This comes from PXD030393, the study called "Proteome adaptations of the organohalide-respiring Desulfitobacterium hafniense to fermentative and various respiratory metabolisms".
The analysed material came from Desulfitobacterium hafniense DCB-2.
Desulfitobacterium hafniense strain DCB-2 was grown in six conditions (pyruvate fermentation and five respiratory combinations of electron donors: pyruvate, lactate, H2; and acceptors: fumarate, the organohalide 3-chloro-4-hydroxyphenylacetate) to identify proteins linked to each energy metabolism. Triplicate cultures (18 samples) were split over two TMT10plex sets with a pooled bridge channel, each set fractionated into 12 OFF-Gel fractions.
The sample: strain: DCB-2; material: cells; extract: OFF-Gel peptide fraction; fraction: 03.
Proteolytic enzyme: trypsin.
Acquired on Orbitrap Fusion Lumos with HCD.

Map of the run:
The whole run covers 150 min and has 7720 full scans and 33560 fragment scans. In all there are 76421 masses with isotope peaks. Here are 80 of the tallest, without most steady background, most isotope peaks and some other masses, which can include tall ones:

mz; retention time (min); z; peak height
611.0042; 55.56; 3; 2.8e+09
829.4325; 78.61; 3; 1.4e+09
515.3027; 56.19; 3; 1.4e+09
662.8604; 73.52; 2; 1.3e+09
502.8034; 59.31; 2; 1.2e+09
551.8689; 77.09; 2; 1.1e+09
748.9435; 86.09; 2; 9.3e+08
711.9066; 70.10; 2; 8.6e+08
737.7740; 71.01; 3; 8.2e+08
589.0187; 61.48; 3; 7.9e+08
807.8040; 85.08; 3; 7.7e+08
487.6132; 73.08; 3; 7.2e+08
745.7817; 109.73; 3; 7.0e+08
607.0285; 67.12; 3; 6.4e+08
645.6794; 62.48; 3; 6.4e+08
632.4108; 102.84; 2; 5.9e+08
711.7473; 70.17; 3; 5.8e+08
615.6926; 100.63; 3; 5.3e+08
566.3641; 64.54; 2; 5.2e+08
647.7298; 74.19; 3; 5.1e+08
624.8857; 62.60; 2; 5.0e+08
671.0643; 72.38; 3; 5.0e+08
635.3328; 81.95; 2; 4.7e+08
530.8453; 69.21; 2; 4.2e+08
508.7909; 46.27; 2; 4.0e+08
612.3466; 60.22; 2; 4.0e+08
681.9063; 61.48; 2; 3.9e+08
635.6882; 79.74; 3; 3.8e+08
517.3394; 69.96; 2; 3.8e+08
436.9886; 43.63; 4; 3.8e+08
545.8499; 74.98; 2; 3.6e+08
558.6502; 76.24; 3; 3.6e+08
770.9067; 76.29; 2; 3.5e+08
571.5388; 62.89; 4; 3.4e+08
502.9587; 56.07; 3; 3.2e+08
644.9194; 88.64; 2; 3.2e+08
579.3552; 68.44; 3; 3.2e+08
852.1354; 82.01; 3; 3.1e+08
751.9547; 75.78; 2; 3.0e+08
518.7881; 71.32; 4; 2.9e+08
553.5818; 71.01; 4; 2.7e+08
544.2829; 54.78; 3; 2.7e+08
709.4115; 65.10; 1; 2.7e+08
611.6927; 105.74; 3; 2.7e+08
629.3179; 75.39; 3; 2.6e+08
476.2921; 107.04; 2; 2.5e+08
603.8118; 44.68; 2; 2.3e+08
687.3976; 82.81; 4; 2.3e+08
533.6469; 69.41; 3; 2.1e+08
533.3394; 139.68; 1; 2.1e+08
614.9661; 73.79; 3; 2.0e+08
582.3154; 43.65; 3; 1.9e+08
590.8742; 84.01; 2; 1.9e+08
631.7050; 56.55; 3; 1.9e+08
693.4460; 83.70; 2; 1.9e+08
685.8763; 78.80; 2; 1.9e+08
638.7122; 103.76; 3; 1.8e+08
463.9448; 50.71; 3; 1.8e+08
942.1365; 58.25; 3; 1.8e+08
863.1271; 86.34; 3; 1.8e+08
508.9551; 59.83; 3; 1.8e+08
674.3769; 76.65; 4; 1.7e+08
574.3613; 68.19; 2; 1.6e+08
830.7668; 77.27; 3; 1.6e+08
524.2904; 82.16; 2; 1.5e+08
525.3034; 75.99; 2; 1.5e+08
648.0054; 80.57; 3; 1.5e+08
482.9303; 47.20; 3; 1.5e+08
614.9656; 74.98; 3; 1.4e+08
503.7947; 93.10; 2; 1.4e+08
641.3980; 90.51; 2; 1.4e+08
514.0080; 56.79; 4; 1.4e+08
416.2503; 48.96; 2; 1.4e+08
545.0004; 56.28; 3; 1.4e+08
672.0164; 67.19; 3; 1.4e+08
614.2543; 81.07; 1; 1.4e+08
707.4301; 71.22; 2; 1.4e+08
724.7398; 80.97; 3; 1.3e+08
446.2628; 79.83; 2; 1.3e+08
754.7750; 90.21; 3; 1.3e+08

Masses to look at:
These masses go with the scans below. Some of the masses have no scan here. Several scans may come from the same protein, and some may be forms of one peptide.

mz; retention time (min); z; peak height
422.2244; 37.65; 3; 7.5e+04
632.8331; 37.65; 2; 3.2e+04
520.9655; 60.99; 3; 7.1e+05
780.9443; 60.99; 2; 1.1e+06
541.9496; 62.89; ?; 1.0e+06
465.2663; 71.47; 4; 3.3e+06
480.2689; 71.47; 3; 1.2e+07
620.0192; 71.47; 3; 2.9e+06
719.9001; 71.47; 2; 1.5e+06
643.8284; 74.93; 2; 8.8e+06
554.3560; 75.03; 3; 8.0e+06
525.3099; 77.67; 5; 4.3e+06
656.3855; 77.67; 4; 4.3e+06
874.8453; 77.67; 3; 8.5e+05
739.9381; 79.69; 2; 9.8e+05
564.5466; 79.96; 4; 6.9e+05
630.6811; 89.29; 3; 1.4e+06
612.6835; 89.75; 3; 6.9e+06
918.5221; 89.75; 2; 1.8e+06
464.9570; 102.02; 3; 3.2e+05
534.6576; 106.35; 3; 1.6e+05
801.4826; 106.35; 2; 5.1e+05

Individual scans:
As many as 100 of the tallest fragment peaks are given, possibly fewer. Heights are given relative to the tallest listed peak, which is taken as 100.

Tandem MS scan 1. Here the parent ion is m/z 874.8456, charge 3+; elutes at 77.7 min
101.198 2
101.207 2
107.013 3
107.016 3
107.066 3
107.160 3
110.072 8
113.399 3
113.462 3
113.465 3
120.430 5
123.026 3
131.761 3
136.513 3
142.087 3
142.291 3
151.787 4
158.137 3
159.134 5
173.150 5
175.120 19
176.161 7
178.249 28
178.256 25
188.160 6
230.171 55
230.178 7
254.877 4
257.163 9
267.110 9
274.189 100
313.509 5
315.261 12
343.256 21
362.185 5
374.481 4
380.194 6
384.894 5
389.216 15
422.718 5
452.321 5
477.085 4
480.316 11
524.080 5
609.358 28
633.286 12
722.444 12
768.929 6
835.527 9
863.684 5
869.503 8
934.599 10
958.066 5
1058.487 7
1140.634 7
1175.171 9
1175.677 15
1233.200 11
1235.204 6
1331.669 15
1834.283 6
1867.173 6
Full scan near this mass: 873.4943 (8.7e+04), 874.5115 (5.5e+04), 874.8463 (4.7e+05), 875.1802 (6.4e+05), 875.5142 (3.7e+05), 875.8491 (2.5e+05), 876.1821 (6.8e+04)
First choice: [TMT6plex]-LHELLVK[TMT6plex]PEK[TMT6plex]DEDDVR
Estimated confidence: 0.99
What each peak is:
mz,ion
175.120,y1
274.189,y2
389.216,y3
633.286,y5
1331.669,y9
1140.634,y15^2+
343.256,b1
480.316,b2
609.358,b3
722.444,b4
835.527,b5
934.599,b6
1175.171,b14^2+
257.163,y2-NH3
315.261,a1
452.321,a2
267.110,int(HE)
362.185,int(HEL-H2O)
380.194,int(HEL)
110.072,imm. H
230.171,intact tag
1175.677,b14^2+ isotope

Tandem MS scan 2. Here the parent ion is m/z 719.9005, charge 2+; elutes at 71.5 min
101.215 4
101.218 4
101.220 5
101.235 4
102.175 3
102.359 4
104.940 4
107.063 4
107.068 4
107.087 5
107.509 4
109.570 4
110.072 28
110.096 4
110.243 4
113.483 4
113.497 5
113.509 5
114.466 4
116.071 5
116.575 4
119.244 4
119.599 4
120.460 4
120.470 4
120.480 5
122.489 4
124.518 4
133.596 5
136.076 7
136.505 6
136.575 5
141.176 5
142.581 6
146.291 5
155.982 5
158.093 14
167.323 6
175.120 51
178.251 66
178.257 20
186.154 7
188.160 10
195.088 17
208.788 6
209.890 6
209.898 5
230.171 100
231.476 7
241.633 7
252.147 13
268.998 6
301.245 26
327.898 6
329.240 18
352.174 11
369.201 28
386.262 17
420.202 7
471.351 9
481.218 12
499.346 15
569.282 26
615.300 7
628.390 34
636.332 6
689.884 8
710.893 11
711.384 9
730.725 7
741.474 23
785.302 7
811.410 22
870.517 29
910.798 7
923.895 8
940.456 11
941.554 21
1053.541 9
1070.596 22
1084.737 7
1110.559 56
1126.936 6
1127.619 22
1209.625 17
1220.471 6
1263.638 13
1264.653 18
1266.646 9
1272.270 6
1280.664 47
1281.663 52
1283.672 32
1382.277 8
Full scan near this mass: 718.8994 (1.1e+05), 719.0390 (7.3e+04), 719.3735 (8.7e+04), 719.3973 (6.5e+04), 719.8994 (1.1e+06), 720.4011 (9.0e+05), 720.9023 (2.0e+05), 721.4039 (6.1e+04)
First choice: [TMT6plex]-VGLELEAEGHR
Estimated confidence: 0.99
What each peak is:
mz,ion
175.120,y1
369.201,y3
569.282,y5
811.410,y7
940.456,y8
1053.541,y9
1110.559,y10
329.240,b1
386.262,b2
499.346,b3
628.390,b4
741.474,b5
870.517,b6
941.554,b7
1070.596,b8
1127.619,b9
158.093,y1-NH3
352.174,y3-NH3
481.218,y4-NH3
301.245,a1
471.351,a3
710.893,precursor-H2O^2+
711.384,precursor-NH3^2+
195.088,int(GH)
110.072,imm. H
230.171,intact tag

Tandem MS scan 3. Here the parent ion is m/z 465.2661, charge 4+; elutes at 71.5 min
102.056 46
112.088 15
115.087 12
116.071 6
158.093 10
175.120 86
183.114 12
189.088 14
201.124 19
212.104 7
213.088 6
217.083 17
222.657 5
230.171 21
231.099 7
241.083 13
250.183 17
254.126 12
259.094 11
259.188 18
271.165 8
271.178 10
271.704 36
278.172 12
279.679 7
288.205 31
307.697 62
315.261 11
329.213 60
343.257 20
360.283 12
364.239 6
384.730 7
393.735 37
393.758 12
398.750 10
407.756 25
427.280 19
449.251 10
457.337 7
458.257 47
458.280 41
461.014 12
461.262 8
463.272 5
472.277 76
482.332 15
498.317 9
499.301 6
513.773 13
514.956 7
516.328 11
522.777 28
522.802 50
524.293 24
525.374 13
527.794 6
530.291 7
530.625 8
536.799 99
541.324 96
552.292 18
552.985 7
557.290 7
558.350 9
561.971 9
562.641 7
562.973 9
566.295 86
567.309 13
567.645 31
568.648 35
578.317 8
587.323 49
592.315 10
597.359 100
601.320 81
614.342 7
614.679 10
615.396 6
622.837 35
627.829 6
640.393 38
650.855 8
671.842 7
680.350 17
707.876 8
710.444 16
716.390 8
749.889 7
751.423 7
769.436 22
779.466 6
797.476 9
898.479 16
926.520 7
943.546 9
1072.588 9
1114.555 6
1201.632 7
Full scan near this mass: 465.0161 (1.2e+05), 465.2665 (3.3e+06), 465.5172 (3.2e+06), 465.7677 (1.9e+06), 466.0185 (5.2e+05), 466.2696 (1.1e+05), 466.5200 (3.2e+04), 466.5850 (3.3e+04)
First choice: [TMT6plex]-IRDLSEEEVNRLR
Estimated confidence: 0.99
What each peak is:
mz,ion
175.120,y1
288.205,y2
222.657,y3^2+
558.350,y4
279.679,y4^2+
329.213,y5^2+
393.735,y6^2+
458.257,y7^2+
522.777,y8^2+
566.295,y9^2+
622.837,y10^2+
680.350,y11^2+
343.257,b1
250.183,b2^2+
307.697,b3^2+
364.239,b4^2+
407.756,b5^2+
943.546,b6
472.277,b6^2+
1072.588,b7
536.799,b7^2+
1201.632,b8
601.320,b8^2+
650.855,b9^2+
707.876,b10^2+
524.293,b11^3+
158.093,y1-NH3
271.178,y2-NH3
427.280,y3-NH3
541.324,y4-NH3
271.165,y4-NH3^2+
640.393,y5-NH3
769.436,y6-NH3
384.730,y6-H2O^2+
898.479,y7-NH3
449.251,y7-H2O^2+
513.773,y8-H2O^2+
1114.555,y9-NH3
557.290,y9-H2O^2+
671.842,y11-NH3^2+
749.889,y12-NH3^2+
482.332,b2-NH3
597.359,b3-NH3
710.444,b4-NH3
797.476,b5-NH3
398.750,b5-H2O^2+
926.520,b6-NH3
463.272,b6-H2O^2+
527.794,b7-H2O^2+
592.315,b8-H2O^2+
315.261,a1
461.014,precursor-NH3^4+
183.114,int(LS-H2O)
189.088,int(SE-CO)
201.124,int(LS)
217.083,int(SE)
231.099,int(EE-CO)
241.083,int(EE-H2O)
259.094,int(EE)
102.056,imm. E
112.088,imm. R-NH3
230.171,intact tag
461.262,precursor-NH3^4+ isotope

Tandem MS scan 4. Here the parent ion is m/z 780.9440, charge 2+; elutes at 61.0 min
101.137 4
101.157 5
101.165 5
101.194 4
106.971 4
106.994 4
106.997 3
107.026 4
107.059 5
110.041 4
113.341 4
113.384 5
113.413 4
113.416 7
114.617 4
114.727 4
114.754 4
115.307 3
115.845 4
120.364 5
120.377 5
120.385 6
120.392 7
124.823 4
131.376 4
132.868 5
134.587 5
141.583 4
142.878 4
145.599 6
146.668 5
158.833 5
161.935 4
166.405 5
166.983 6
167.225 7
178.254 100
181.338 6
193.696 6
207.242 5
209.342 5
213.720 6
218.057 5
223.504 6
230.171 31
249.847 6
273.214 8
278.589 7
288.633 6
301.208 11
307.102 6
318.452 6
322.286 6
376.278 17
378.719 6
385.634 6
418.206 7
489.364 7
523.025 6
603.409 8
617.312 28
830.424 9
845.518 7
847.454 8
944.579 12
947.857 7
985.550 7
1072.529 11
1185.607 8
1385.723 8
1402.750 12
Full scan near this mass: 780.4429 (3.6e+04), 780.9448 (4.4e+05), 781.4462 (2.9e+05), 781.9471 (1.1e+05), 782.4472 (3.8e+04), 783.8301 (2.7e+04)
First choice: [TMT6plex]-ASNDVNQNLK[TMT6plex]
Estimated confidence: 0.99
What each peak is:
mz,ion
376.278,y1
489.364,y2
603.409,y3
845.518,y5
944.579,y6
301.208,b1
617.312,b4
830.424,b6
1072.529,b8
1185.607,b9
273.214,a1
230.171,intact tag

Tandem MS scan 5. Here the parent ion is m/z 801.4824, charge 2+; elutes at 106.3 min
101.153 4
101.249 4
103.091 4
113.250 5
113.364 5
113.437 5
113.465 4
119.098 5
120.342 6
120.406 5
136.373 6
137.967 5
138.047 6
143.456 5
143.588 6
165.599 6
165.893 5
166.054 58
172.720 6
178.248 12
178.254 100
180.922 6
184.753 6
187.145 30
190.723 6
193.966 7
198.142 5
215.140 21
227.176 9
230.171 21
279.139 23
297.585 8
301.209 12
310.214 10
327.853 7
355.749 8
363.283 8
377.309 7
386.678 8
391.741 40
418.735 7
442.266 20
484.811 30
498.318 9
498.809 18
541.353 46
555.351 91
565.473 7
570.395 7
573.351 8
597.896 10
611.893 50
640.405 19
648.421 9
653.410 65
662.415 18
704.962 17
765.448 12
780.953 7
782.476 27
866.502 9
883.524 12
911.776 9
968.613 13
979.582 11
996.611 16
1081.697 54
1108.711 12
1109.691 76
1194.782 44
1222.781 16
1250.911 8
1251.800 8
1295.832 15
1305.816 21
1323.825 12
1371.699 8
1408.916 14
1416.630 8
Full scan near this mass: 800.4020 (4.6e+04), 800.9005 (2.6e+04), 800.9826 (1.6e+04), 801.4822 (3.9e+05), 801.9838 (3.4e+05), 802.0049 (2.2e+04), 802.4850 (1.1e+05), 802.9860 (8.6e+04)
First choice: [TMT6plex]-AIRPDTILITIM[Oxidation]
Estimated confidence: 0.99
What each peak is:
mz,ion
166.054,y1
279.139,y2
301.209,b1
570.395,b3
782.476,b5
883.524,b6
442.266,b6^2+
996.611,b7
498.809,b7^2+
1109.691,b8
555.351,b8^2+
1222.781,b9
611.893,b9^2+
1323.825,b10
662.415,b10^2+
215.140,y2-CH4SO
765.448,b5-NH3
866.502,b6-NH3
979.582,b7-NH3
1305.816,b10-H2O
653.410,b10-H2O^2+
968.613,a7
1081.697,a8
1194.782,a9
1295.832,a10
227.176,int(IL)
230.171,intact tag

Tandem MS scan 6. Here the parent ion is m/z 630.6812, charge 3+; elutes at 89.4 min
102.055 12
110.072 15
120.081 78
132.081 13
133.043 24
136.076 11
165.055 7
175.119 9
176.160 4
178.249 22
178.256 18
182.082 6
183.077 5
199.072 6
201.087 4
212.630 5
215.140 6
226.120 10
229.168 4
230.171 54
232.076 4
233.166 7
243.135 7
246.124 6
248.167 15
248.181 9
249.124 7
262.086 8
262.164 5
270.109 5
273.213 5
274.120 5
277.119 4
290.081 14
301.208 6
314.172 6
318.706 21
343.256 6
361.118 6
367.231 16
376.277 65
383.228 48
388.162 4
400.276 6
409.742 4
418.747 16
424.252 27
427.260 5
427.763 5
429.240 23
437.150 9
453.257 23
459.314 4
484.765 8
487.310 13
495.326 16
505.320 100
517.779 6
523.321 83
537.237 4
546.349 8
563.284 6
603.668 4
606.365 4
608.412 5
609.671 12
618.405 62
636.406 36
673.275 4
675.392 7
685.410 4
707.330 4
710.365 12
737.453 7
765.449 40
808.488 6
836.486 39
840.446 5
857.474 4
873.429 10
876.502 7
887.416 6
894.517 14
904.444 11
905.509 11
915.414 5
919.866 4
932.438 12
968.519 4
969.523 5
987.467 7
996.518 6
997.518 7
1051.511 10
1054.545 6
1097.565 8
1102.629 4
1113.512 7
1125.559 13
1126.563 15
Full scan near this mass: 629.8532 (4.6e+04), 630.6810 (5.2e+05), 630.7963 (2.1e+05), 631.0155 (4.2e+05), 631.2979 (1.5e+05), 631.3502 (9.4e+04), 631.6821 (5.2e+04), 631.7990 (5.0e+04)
First choice: [TMT6plex]-HGVLEAC[Carbamidomethyl]EFLEK[TMT6plex]
Estimated confidence: 0.99
What each peak is:
mz,ion
376.277,y1
505.320,y2
618.405,y3
894.517,y5
1054.545,y6
367.231,b1
424.252,b2
212.630,b2^2+
523.321,b3
262.164,b3^2+
636.406,b4
318.706,b4^2+
765.449,b5
383.228,b5^2+
836.486,b6
418.747,b6^2+
996.518,b7
1125.559,b8
563.284,b8^2+
487.310,y2-H2O
876.502,y5-H2O
409.742,b6-H2O^2+
495.326,a3
608.412,a4
737.453,a5
808.488,a6
968.519,a7
1097.565,a8
183.077,int(EA-H2O)
201.087,int(EA)
215.140,int(LE-CO)
232.076,int(AC[Carbamidomethyl])
243.135,int(LE)
249.124,int(EF-CO)
262.086,int(C[Carbamidomethyl]E-CO)
277.119,int(EF)
290.081,int(C[Carbamidomethyl]E)
314.172,int(LEA)
361.118,int(EAC[Carbamidomethyl])
437.150,int(C[Carbamidomethyl]EF)
102.055,imm. E
110.072,imm. H
120.081,imm. F
133.043,imm. C(cam)
230.171,intact tag
969.523,a7 isotope
997.518,b7 isotope
1126.563,b8 isotope

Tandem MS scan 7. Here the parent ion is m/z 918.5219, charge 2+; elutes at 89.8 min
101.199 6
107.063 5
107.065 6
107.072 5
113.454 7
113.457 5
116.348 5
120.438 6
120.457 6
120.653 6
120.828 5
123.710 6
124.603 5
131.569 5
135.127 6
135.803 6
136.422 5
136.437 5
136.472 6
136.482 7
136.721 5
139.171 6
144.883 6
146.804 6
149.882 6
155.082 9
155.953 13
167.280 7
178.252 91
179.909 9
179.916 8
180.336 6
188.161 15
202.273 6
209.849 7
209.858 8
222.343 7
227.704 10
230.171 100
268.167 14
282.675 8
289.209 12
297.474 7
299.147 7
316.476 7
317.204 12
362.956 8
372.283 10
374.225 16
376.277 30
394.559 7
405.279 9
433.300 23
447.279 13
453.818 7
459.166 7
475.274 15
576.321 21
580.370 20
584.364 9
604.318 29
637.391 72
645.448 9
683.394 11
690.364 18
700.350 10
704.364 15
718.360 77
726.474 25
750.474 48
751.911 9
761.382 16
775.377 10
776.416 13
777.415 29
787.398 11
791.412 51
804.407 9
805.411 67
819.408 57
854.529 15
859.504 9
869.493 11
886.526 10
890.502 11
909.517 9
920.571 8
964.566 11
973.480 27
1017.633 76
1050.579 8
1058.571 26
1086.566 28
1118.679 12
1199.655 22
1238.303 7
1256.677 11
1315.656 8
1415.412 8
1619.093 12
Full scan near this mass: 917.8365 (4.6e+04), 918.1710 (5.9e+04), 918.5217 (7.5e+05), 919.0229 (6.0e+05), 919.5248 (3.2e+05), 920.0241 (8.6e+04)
First choice: [TMT6plex]-SGTENTPGIIGFGK[TMT6plex]
Estimated confidence: 0.99
What each peak is:
mz,ion
376.277,y1
433.300,y2
580.370,y3
637.391,y4
750.474,y5
1017.633,y8
1118.679,y9
317.204,b1
374.225,b2
475.274,b3
604.318,b4
718.360,b5
819.408,b6
973.480,b8
1086.566,b9
1199.655,b10
1256.677,b11
751.911,y13-NH3^2+
700.350,b5-H2O
289.209,a1
447.279,a3
576.321,a4
690.364,a5
791.412,a6
1058.571,a9
909.517,precursor-H2O^2+
268.167,int(PGI)
230.171,intact tag

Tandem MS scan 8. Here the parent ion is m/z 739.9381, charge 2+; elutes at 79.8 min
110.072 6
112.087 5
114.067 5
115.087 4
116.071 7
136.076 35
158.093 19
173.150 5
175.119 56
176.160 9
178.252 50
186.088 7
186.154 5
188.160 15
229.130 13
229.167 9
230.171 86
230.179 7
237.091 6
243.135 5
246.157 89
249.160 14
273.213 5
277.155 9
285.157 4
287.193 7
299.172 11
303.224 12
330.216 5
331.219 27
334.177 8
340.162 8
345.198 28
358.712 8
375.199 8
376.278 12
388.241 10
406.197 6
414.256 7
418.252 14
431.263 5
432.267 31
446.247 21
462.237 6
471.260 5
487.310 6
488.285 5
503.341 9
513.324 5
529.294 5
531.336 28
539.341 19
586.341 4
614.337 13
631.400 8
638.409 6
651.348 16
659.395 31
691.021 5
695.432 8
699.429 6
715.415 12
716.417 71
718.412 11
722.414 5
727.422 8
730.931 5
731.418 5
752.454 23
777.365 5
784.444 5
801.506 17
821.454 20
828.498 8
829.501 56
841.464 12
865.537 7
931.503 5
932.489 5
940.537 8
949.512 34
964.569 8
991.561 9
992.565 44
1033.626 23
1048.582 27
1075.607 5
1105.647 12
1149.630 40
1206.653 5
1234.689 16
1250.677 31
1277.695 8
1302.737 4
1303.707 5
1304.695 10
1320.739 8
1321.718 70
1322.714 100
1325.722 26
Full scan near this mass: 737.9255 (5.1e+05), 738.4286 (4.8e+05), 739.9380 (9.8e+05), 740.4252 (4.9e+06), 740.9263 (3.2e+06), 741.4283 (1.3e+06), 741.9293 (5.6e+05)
First choice: [TMT6plex]-DTPALGGVYK[TMT6plex]
Estimated confidence: 0.99
What each peak is:
mz,ion
376.278,y1
539.341,y2
638.409,y3
695.432,y4
752.454,y5
865.537,y6
1033.626,y8
345.198,b1
446.247,b2
614.337,b4
727.422,b5
784.444,b6
841.464,b7
940.537,b8
418.252,a2
586.341,a4
699.429,a5
730.931,precursor-H2O^2+
731.418,precursor-NH3^2+
136.076,imm. Y
230.171,intact tag
Likely also present: [TMT6plex]-TTVQGIYIEAR, 2+, precursor 740.43. Ions: y1 175.119, y2 246.157, y3 375.199, b2 432.267, y4 488.285, b3 531.336, y5 651.348, b4 659.395, b5 716.417, y7 821.454, b6 829.501, y8 949.512, b7 992.565, y9 1048.582, b8 1105.647, y10 1149.630, b9 1234.689

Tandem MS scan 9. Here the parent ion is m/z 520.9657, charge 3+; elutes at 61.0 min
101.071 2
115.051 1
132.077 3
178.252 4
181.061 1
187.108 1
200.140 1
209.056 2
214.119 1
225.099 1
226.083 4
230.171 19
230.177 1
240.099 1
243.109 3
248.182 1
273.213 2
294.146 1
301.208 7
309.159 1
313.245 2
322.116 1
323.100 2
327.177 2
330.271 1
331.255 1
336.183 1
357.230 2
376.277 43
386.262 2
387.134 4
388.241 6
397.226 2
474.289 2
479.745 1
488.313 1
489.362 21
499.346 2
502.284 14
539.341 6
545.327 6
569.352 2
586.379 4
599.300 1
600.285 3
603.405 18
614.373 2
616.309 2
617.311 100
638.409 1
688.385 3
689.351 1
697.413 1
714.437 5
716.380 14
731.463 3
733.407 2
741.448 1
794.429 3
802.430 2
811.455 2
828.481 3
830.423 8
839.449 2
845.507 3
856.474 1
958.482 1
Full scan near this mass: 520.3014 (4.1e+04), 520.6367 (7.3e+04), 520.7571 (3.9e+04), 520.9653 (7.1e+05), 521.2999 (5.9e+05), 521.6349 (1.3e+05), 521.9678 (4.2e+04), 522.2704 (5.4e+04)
The same neutral mass as scan 4, at another charge and at about the same time. Shared peaks include that scan's b1, b4, b6, y1, y2, y3 and y5.
First choice: [TMT6plex]-ASNDVNQNLK[TMT6plex]
Estimated confidence: 0.99
What each peak is:
mz,ion
376.277,y1
489.362,y2
603.405,y3
731.463,y4
845.507,y5
301.208,b1
388.241,b2
502.284,b3
617.311,b4
716.380,b5
830.423,b6
958.482,b7
586.379,y3-NH3
714.437,y4-NH3
828.481,y5-NH3
599.300,b4-H2O
600.285,b4-NH3
273.213,a1
474.289,a3
688.385,a5
802.430,a6
214.119,int(VN)
243.109,int(NQ)
101.071,imm. Q
230.171,intact tag

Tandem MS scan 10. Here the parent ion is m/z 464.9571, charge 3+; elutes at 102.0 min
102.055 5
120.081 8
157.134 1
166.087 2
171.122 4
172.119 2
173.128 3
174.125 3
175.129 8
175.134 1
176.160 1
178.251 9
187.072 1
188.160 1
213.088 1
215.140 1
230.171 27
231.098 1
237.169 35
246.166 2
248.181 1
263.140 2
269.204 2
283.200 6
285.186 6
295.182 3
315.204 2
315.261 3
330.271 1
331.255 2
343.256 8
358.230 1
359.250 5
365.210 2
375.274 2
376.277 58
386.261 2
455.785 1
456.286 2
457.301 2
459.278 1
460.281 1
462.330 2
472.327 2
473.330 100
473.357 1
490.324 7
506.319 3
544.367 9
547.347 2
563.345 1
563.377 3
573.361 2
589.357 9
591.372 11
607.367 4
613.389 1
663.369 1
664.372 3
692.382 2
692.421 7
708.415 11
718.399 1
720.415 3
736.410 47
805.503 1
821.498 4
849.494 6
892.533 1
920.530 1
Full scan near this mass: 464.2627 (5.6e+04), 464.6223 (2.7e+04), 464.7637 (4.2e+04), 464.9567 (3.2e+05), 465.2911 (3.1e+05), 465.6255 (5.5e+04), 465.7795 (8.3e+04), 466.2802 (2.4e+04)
First choice: [TMT6plex]-YIVDLSPK[TMT6plex]
Estimated confidence: 0.80
Next best: something else, 0.20
What each peak is:
mz,ion
376.277,y1
473.330,y2
237.169,y2^2+
506.319,b2
720.415,b4
920.530,b6
359.250,y1-NH3
692.421,a4
892.533,a6
459.278,precursor-NH3^3+
230.171,intact tag

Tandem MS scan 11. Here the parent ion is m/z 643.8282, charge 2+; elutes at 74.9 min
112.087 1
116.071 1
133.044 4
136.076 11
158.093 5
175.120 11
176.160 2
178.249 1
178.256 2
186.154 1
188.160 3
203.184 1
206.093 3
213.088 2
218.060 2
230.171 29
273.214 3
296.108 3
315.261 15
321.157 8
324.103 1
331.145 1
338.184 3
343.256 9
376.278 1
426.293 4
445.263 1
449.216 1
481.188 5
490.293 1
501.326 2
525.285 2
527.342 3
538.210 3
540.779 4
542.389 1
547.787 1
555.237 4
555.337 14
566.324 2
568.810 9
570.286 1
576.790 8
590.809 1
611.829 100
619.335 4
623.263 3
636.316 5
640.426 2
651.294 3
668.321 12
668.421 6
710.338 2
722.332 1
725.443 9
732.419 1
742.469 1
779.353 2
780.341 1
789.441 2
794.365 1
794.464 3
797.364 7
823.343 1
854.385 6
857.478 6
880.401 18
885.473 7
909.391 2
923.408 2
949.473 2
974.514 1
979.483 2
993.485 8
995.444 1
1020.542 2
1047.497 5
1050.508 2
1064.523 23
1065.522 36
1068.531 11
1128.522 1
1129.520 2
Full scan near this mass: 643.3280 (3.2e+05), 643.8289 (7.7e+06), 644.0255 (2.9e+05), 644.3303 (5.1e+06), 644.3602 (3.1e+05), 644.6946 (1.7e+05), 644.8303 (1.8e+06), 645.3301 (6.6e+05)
First choice: [TMT6plex]-LM[Oxidation]EIGC[Carbamidomethyl]YR
Estimated confidence: 0.99
What each peak is:
mz,ion
175.120,y1
338.184,y2
555.237,y4
668.321,y5
797.364,y6
343.256,b1
490.293,b2
619.335,b3
732.419,b4
789.441,b5
949.473,b6
158.093,y1-NH3
321.157,y2-NH3
481.188,y3-NH3
538.210,y4-NH3
651.294,y5-NH3
779.353,y6-H2O
780.341,y6-NH3
880.401,y7-CH4SO
426.293,b2-CH4SO
555.337,b3-CH4SO
668.421,b4-CH4SO
725.443,b5-CH4SO
885.473,b6-CH4SO
315.261,a1
611.829,precursor-CH4SO^2+
331.145,int(IGC[Carbamidomethyl])
112.087,imm. R-NH3
133.044,imm. C(cam)
136.076,imm. Y
230.171,intact tag

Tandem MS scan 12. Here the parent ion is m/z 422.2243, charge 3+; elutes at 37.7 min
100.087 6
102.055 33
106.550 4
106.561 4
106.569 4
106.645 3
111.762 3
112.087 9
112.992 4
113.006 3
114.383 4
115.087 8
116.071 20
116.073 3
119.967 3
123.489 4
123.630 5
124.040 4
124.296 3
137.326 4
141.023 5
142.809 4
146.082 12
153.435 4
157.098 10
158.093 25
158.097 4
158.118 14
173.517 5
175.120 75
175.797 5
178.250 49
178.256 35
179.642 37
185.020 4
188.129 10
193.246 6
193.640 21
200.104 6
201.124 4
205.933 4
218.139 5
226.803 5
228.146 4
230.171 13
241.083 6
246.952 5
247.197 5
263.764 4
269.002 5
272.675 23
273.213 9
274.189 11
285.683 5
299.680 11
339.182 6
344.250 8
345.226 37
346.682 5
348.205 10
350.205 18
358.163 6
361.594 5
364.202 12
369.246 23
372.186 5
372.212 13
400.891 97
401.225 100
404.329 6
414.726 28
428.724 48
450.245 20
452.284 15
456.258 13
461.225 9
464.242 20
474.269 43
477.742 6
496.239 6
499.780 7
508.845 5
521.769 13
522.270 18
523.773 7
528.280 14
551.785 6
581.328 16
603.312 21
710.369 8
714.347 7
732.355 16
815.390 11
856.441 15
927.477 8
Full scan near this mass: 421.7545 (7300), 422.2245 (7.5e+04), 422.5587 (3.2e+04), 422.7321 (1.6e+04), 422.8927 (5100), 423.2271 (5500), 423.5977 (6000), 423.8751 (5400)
First choice: [TMT6plex]-RM[Oxidation]EEEAVR
Estimated confidence: 0.99
What each peak is:
mz,ion
175.120,y1
274.189,y2
345.226,y3
474.269,y4
603.312,y5
732.355,y6
193.640,b1^2+
496.239,b6^2+
158.093,y1-NH3
456.258,y4-H2O
714.347,y6-H2O
358.163,y6-NH3^2+
815.390,y7-CH4SO
856.441,b5-CH4SO
927.477,b6-CH4SO
400.891,precursor-CH4SO^3+
102.055,imm. E
112.087,imm. R-NH3
230.171,intact tag
401.225,precursor-CH4SO^3+ isotope

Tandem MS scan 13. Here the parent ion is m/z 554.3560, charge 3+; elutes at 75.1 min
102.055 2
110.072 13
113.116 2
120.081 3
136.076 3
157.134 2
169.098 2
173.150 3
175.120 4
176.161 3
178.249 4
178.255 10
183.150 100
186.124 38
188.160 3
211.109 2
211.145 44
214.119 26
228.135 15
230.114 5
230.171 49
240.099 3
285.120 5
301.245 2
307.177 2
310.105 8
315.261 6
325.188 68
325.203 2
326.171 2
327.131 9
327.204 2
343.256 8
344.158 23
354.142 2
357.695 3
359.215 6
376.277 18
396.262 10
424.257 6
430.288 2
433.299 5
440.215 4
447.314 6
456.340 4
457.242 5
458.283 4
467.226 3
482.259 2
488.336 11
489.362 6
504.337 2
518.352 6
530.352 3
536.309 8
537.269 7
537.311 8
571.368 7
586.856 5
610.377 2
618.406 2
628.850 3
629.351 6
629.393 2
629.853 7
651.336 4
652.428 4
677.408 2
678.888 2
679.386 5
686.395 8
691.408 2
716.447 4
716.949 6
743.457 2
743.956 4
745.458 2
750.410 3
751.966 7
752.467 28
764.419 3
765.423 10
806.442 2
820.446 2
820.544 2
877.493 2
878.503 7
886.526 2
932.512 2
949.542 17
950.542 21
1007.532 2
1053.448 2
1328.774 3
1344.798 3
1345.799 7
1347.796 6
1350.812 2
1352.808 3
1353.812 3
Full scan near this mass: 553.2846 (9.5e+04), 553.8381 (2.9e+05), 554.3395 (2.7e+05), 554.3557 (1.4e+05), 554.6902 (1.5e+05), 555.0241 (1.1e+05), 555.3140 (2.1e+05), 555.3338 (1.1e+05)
First choice: [TMT6plex]-EVIDK[TMT6plex]EIK[TMT6plex]
Estimated confidence: 0.90
What each peak is:
mz,ion
376.277,y1
489.362,y2
618.406,y3
488.336,y4^2+
359.215,b1
458.283,b2
571.368,b3
686.395,b4
586.856,b6^2+
430.288,a2
102.055,imm. E
230.171,intact tag

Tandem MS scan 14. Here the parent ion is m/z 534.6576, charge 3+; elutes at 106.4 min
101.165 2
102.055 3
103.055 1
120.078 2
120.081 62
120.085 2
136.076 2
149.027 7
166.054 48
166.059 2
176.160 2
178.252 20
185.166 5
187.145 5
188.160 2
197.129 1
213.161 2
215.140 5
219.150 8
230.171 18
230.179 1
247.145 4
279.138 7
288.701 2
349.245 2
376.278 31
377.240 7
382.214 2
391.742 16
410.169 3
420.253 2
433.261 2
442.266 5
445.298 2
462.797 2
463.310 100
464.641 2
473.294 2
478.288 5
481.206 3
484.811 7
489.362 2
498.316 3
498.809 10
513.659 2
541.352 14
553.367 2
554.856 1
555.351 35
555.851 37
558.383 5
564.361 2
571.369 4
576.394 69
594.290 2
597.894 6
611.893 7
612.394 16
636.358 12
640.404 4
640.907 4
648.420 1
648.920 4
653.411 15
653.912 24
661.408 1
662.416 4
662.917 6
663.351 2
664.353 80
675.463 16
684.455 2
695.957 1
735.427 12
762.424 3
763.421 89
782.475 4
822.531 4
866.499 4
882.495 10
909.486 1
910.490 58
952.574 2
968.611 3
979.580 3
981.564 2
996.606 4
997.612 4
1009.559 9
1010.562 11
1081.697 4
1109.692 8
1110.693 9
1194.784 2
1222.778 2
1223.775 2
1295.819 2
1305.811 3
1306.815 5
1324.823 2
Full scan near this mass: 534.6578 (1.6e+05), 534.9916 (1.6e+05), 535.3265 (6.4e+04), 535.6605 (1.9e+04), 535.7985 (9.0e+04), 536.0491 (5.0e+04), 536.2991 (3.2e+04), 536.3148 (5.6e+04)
Same neutral mass as scan 5, at another charge and at about the same time. The peaks in common include that scan's b7^2+, b8, b8^2+, b9, b9^2+, b10^2+, y1 and y2.
First choice: [TMT6plex]-AIRPDTILITIM[Oxidation]
Estimated confidence: 0.99
What each peak is:
mz,ion
166.054,y1
279.138,y2
782.475,b5
391.742,b5^2+
442.266,b6^2+
996.606,b7
498.809,b7^2+
1109.692,b8
555.351,b8^2+
1222.778,b9
611.893,b9^2+
662.416,b10^2+
102.055,y1-CH4SO
215.140,y2-CH4SO
553.367,b3-NH3
866.499,b6-NH3
433.261,b6-H2O^2+
979.580,b7-NH3
1305.811,b10-H2O
653.411,b10-H2O^2+
968.611,a7
1081.697,a8
1194.784,a9
230.171,intact tag
555.851,b8^2+ isotope
653.912,b10-H2O^2+ isotope
662.917,b10^2+ isotope
997.612,b7 isotope
1110.693,b8 isotope
1223.775,b9 isotope
1306.815,b10-H2O isotope

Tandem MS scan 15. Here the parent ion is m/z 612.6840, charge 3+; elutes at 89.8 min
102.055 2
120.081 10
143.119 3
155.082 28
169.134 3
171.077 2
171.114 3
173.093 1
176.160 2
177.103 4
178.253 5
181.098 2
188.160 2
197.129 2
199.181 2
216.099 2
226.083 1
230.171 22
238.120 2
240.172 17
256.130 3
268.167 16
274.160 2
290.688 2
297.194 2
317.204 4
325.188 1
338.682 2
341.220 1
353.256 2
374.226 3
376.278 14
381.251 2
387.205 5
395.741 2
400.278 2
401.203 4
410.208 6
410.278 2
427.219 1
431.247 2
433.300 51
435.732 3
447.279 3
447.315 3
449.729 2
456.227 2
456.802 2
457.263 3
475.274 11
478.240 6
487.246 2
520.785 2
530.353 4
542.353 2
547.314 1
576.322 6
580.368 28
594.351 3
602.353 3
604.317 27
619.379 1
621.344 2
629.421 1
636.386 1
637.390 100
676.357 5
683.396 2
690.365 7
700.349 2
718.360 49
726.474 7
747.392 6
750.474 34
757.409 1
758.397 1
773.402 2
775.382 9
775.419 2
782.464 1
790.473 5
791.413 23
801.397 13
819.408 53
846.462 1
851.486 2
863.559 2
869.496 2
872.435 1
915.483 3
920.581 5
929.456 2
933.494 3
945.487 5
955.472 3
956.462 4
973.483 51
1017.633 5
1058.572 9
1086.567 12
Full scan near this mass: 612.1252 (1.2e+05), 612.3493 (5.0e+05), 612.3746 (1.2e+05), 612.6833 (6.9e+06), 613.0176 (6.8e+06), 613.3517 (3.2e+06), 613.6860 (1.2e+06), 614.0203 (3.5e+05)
Same neutral mass as scan 7, in a different charge state and at about the same time. Recurring here: that scan's b8, b9, y1, y2, y3, y4, y5 and y8.
First choice: [TMT6plex]-SGTENTPGIIGFGK[TMT6plex]
Estimated confidence: 0.99
What each peak is:
mz,ion
376.278,y1
433.300,y2
580.368,y3
290.688,y3^2+
637.390,y4
750.474,y5
863.559,y6
920.581,y7
1017.633,y8
317.204,b1
374.226,b2
475.274,b3
604.317,b4
718.360,b5
819.408,b6
973.483,b8
1086.567,b9
619.379,y4-H2O
457.263,b3-H2O
700.349,b5-H2O
801.397,b6-H2O
955.472,b8-H2O
956.462,b8-NH3
447.279,a3
576.322,a4
690.365,a5
791.413,a6
945.487,a8
1058.572,a9
143.119,int(GI-CO)
155.082,int(PG)
171.114,int(GI)
216.099,int(NT)
238.120,int(TPG-H2O)
256.130,int(TPG)
268.167,int(PGI)
341.220,int(GIIG)
381.251,int(PGII)
102.055,imm. E
120.081,imm. F
230.171,intact tag

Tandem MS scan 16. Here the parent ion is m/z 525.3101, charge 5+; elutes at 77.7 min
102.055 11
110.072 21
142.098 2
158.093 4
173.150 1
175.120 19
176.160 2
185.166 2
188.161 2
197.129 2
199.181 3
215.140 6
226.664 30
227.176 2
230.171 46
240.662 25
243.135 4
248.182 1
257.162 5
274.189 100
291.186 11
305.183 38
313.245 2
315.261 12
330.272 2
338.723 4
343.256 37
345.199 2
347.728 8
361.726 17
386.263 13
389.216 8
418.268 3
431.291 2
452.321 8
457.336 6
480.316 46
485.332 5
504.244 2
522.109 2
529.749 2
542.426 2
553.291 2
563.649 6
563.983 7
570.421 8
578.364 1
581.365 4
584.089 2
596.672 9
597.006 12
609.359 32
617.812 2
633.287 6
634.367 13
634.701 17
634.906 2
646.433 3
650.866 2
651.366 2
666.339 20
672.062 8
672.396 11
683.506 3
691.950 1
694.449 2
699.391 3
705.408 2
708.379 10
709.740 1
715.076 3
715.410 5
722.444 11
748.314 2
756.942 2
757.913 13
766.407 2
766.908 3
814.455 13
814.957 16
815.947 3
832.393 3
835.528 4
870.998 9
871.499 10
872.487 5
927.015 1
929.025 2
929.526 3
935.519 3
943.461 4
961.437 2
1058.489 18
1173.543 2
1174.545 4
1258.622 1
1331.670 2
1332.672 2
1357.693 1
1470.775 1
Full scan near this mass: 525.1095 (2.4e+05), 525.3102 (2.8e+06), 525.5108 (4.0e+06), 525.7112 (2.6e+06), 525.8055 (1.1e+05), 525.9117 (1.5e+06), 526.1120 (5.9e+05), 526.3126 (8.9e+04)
Same neutral mass as scan 1, at another charge and at about the same time. Shared peaks include that scan's b3, b4, b5, y1, y2, y3, y5 and y9.
First choice: [TMT6plex]-LHELLVK[TMT6plex]PEK[TMT6plex]DEDDVR
Estimated confidence: 0.99
What each peak is:
mz,ion
175.120,y1
274.189,y2
389.216,y3
504.244,y4
633.287,y5
748.314,y6
553.291,y7^2+
617.812,y8^2+
1331.670,y9
666.339,y9^2+
563.649,y10^3+
596.672,y11^3+
634.367,y12^3+
672.062,y13^3+
715.076,y14^3+
343.256,b1
480.316,b2
240.662,b2^2+
609.359,b3
305.183,b3^2+
722.444,b4
361.726,b4^2+
835.528,b5
418.268,b5^2+
646.433,b7^2+
431.291,b7^3+
158.093,y1-NH3
257.162,y2-NH3
315.261,a1
452.321,a2
581.365,a3
694.449,a4
199.181,int(LL-CO)
215.140,int(EL-CO)
227.176,int(LL)
243.135,int(EL)
457.336,int(VK[TMT6plex])
570.421,int(LVK[TMT6plex])
683.506,int(LLVK[TMT6plex])
699.391,int(PEK[TMT6plex]D)
943.461,int(PEK[TMT6plex]DED)
102.055,imm. E
110.072,imm. H
230.171,intact tag
563.983,y10^3+ isotope
597.006,y11^3+ isotope
634.701,y12^3+ isotope
672.396,y13^3+ isotope
715.410,y14^3+ isotope
1332.672,y9 isotope

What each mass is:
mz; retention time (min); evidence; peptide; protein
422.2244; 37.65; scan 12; [TMT6plex]-RM[Oxidation]EEEAVR; iscS
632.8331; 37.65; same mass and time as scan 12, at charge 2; [TMT6plex]-RM[Oxidation]EEEAVR; iscS
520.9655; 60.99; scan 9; [TMT6plex]-ASNDVNQNLK[TMT6plex]; Polyprenyl synthetase (B8G2M9)
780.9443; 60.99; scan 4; [TMT6plex]-ASNDVNQNLK[TMT6plex]; Polyprenyl synthetase (B8G2M9)
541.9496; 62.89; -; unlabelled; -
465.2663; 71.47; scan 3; [TMT6plex]-IRDLSEEEVNRLR; rpsM
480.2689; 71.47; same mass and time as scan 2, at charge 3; [TMT6plex]-VGLELEAEGHR; Nicotinate phosphoribosyltransferase (B8FWX4)
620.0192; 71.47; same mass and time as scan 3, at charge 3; [TMT6plex]-IRDLSEEEVNRLR; rpsM
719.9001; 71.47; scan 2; [TMT6plex]-VGLELEAEGHR; Nicotinate phosphoribosyltransferase (B8FWX4)
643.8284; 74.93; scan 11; [TMT6plex]-LM[Oxidation]EIGC[Carbamidomethyl]YR; rpsM
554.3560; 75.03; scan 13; [TMT6plex]-EVIDK[TMT6plex]EIK[TMT6plex]; rpsM
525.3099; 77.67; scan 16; [TMT6plex]-LHELLVK[TMT6plex]PEK[TMT6plex]DEDDVR; Polyprenyl synthetase (B8G2M9)
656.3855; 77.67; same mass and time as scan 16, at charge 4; [TMT6plex]-LHELLVK[TMT6plex]PEK[TMT6plex]DEDDVR; Polyprenyl synthetase (B8G2M9)
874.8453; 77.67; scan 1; [TMT6plex]-LHELLVK[TMT6plex]PEK[TMT6plex]DEDDVR; Polyprenyl synthetase (B8G2M9)
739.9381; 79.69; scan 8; [TMT6plex]-DTPALGGVYK[TMT6plex]; Nicotinate phosphoribosyltransferase (B8FWX4)
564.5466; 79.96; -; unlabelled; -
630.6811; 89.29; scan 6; [TMT6plex]-HGVLEAC[Carbamidomethyl]EFLEK[TMT6plex]; iscS
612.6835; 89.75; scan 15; [TMT6plex]-SGTENTPGIIGFGK[TMT6plex]; iscS
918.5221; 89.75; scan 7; [TMT6plex]-SGTENTPGIIGFGK[TMT6plex]; iscS
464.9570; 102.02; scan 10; [TMT6plex]-YIVDLSPK[TMT6plex] (uncertain); Nicotinate phosphoribosyltransferase (B8FWX4), if the peptide is right
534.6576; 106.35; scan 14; [TMT6plex]-AIRPDTILITIM[Oxidation]; iscS
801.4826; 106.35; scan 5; [TMT6plex]-AIRPDTILITIM[Oxidation]; iscS

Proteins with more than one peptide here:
- Scans 1, 4, 9 and 16: 2 peptides of Polyprenyl synthetase (Dhaf_3361, B8G2M9). These scans cover residues 152-161 and 253-268 of its 322 residues.
- Scans 2 and 8: 2 peptides of Nicotinate phosphoribosyltransferase (Dhaf_0797, B8FWX4). These scans cover residues 243-253 and 320-329 of its 485 residues. Scan 10 may belong here too.
- Scans 3, 11 and 13: 3 peptides of Small ribosomal subunit protein uS13 (rpsM, B8G1Z1). These scans cover residues 45-65 and 81-88 of its 123 residues.
- Scans 5, 6, 7, 12, 14 and 15: 4 peptides of Cysteine desulfurase IscS (iscS, B8FQR1). These scans cover residues 101-112, 136-147, 235-248 and 256-263 of its 400 residues.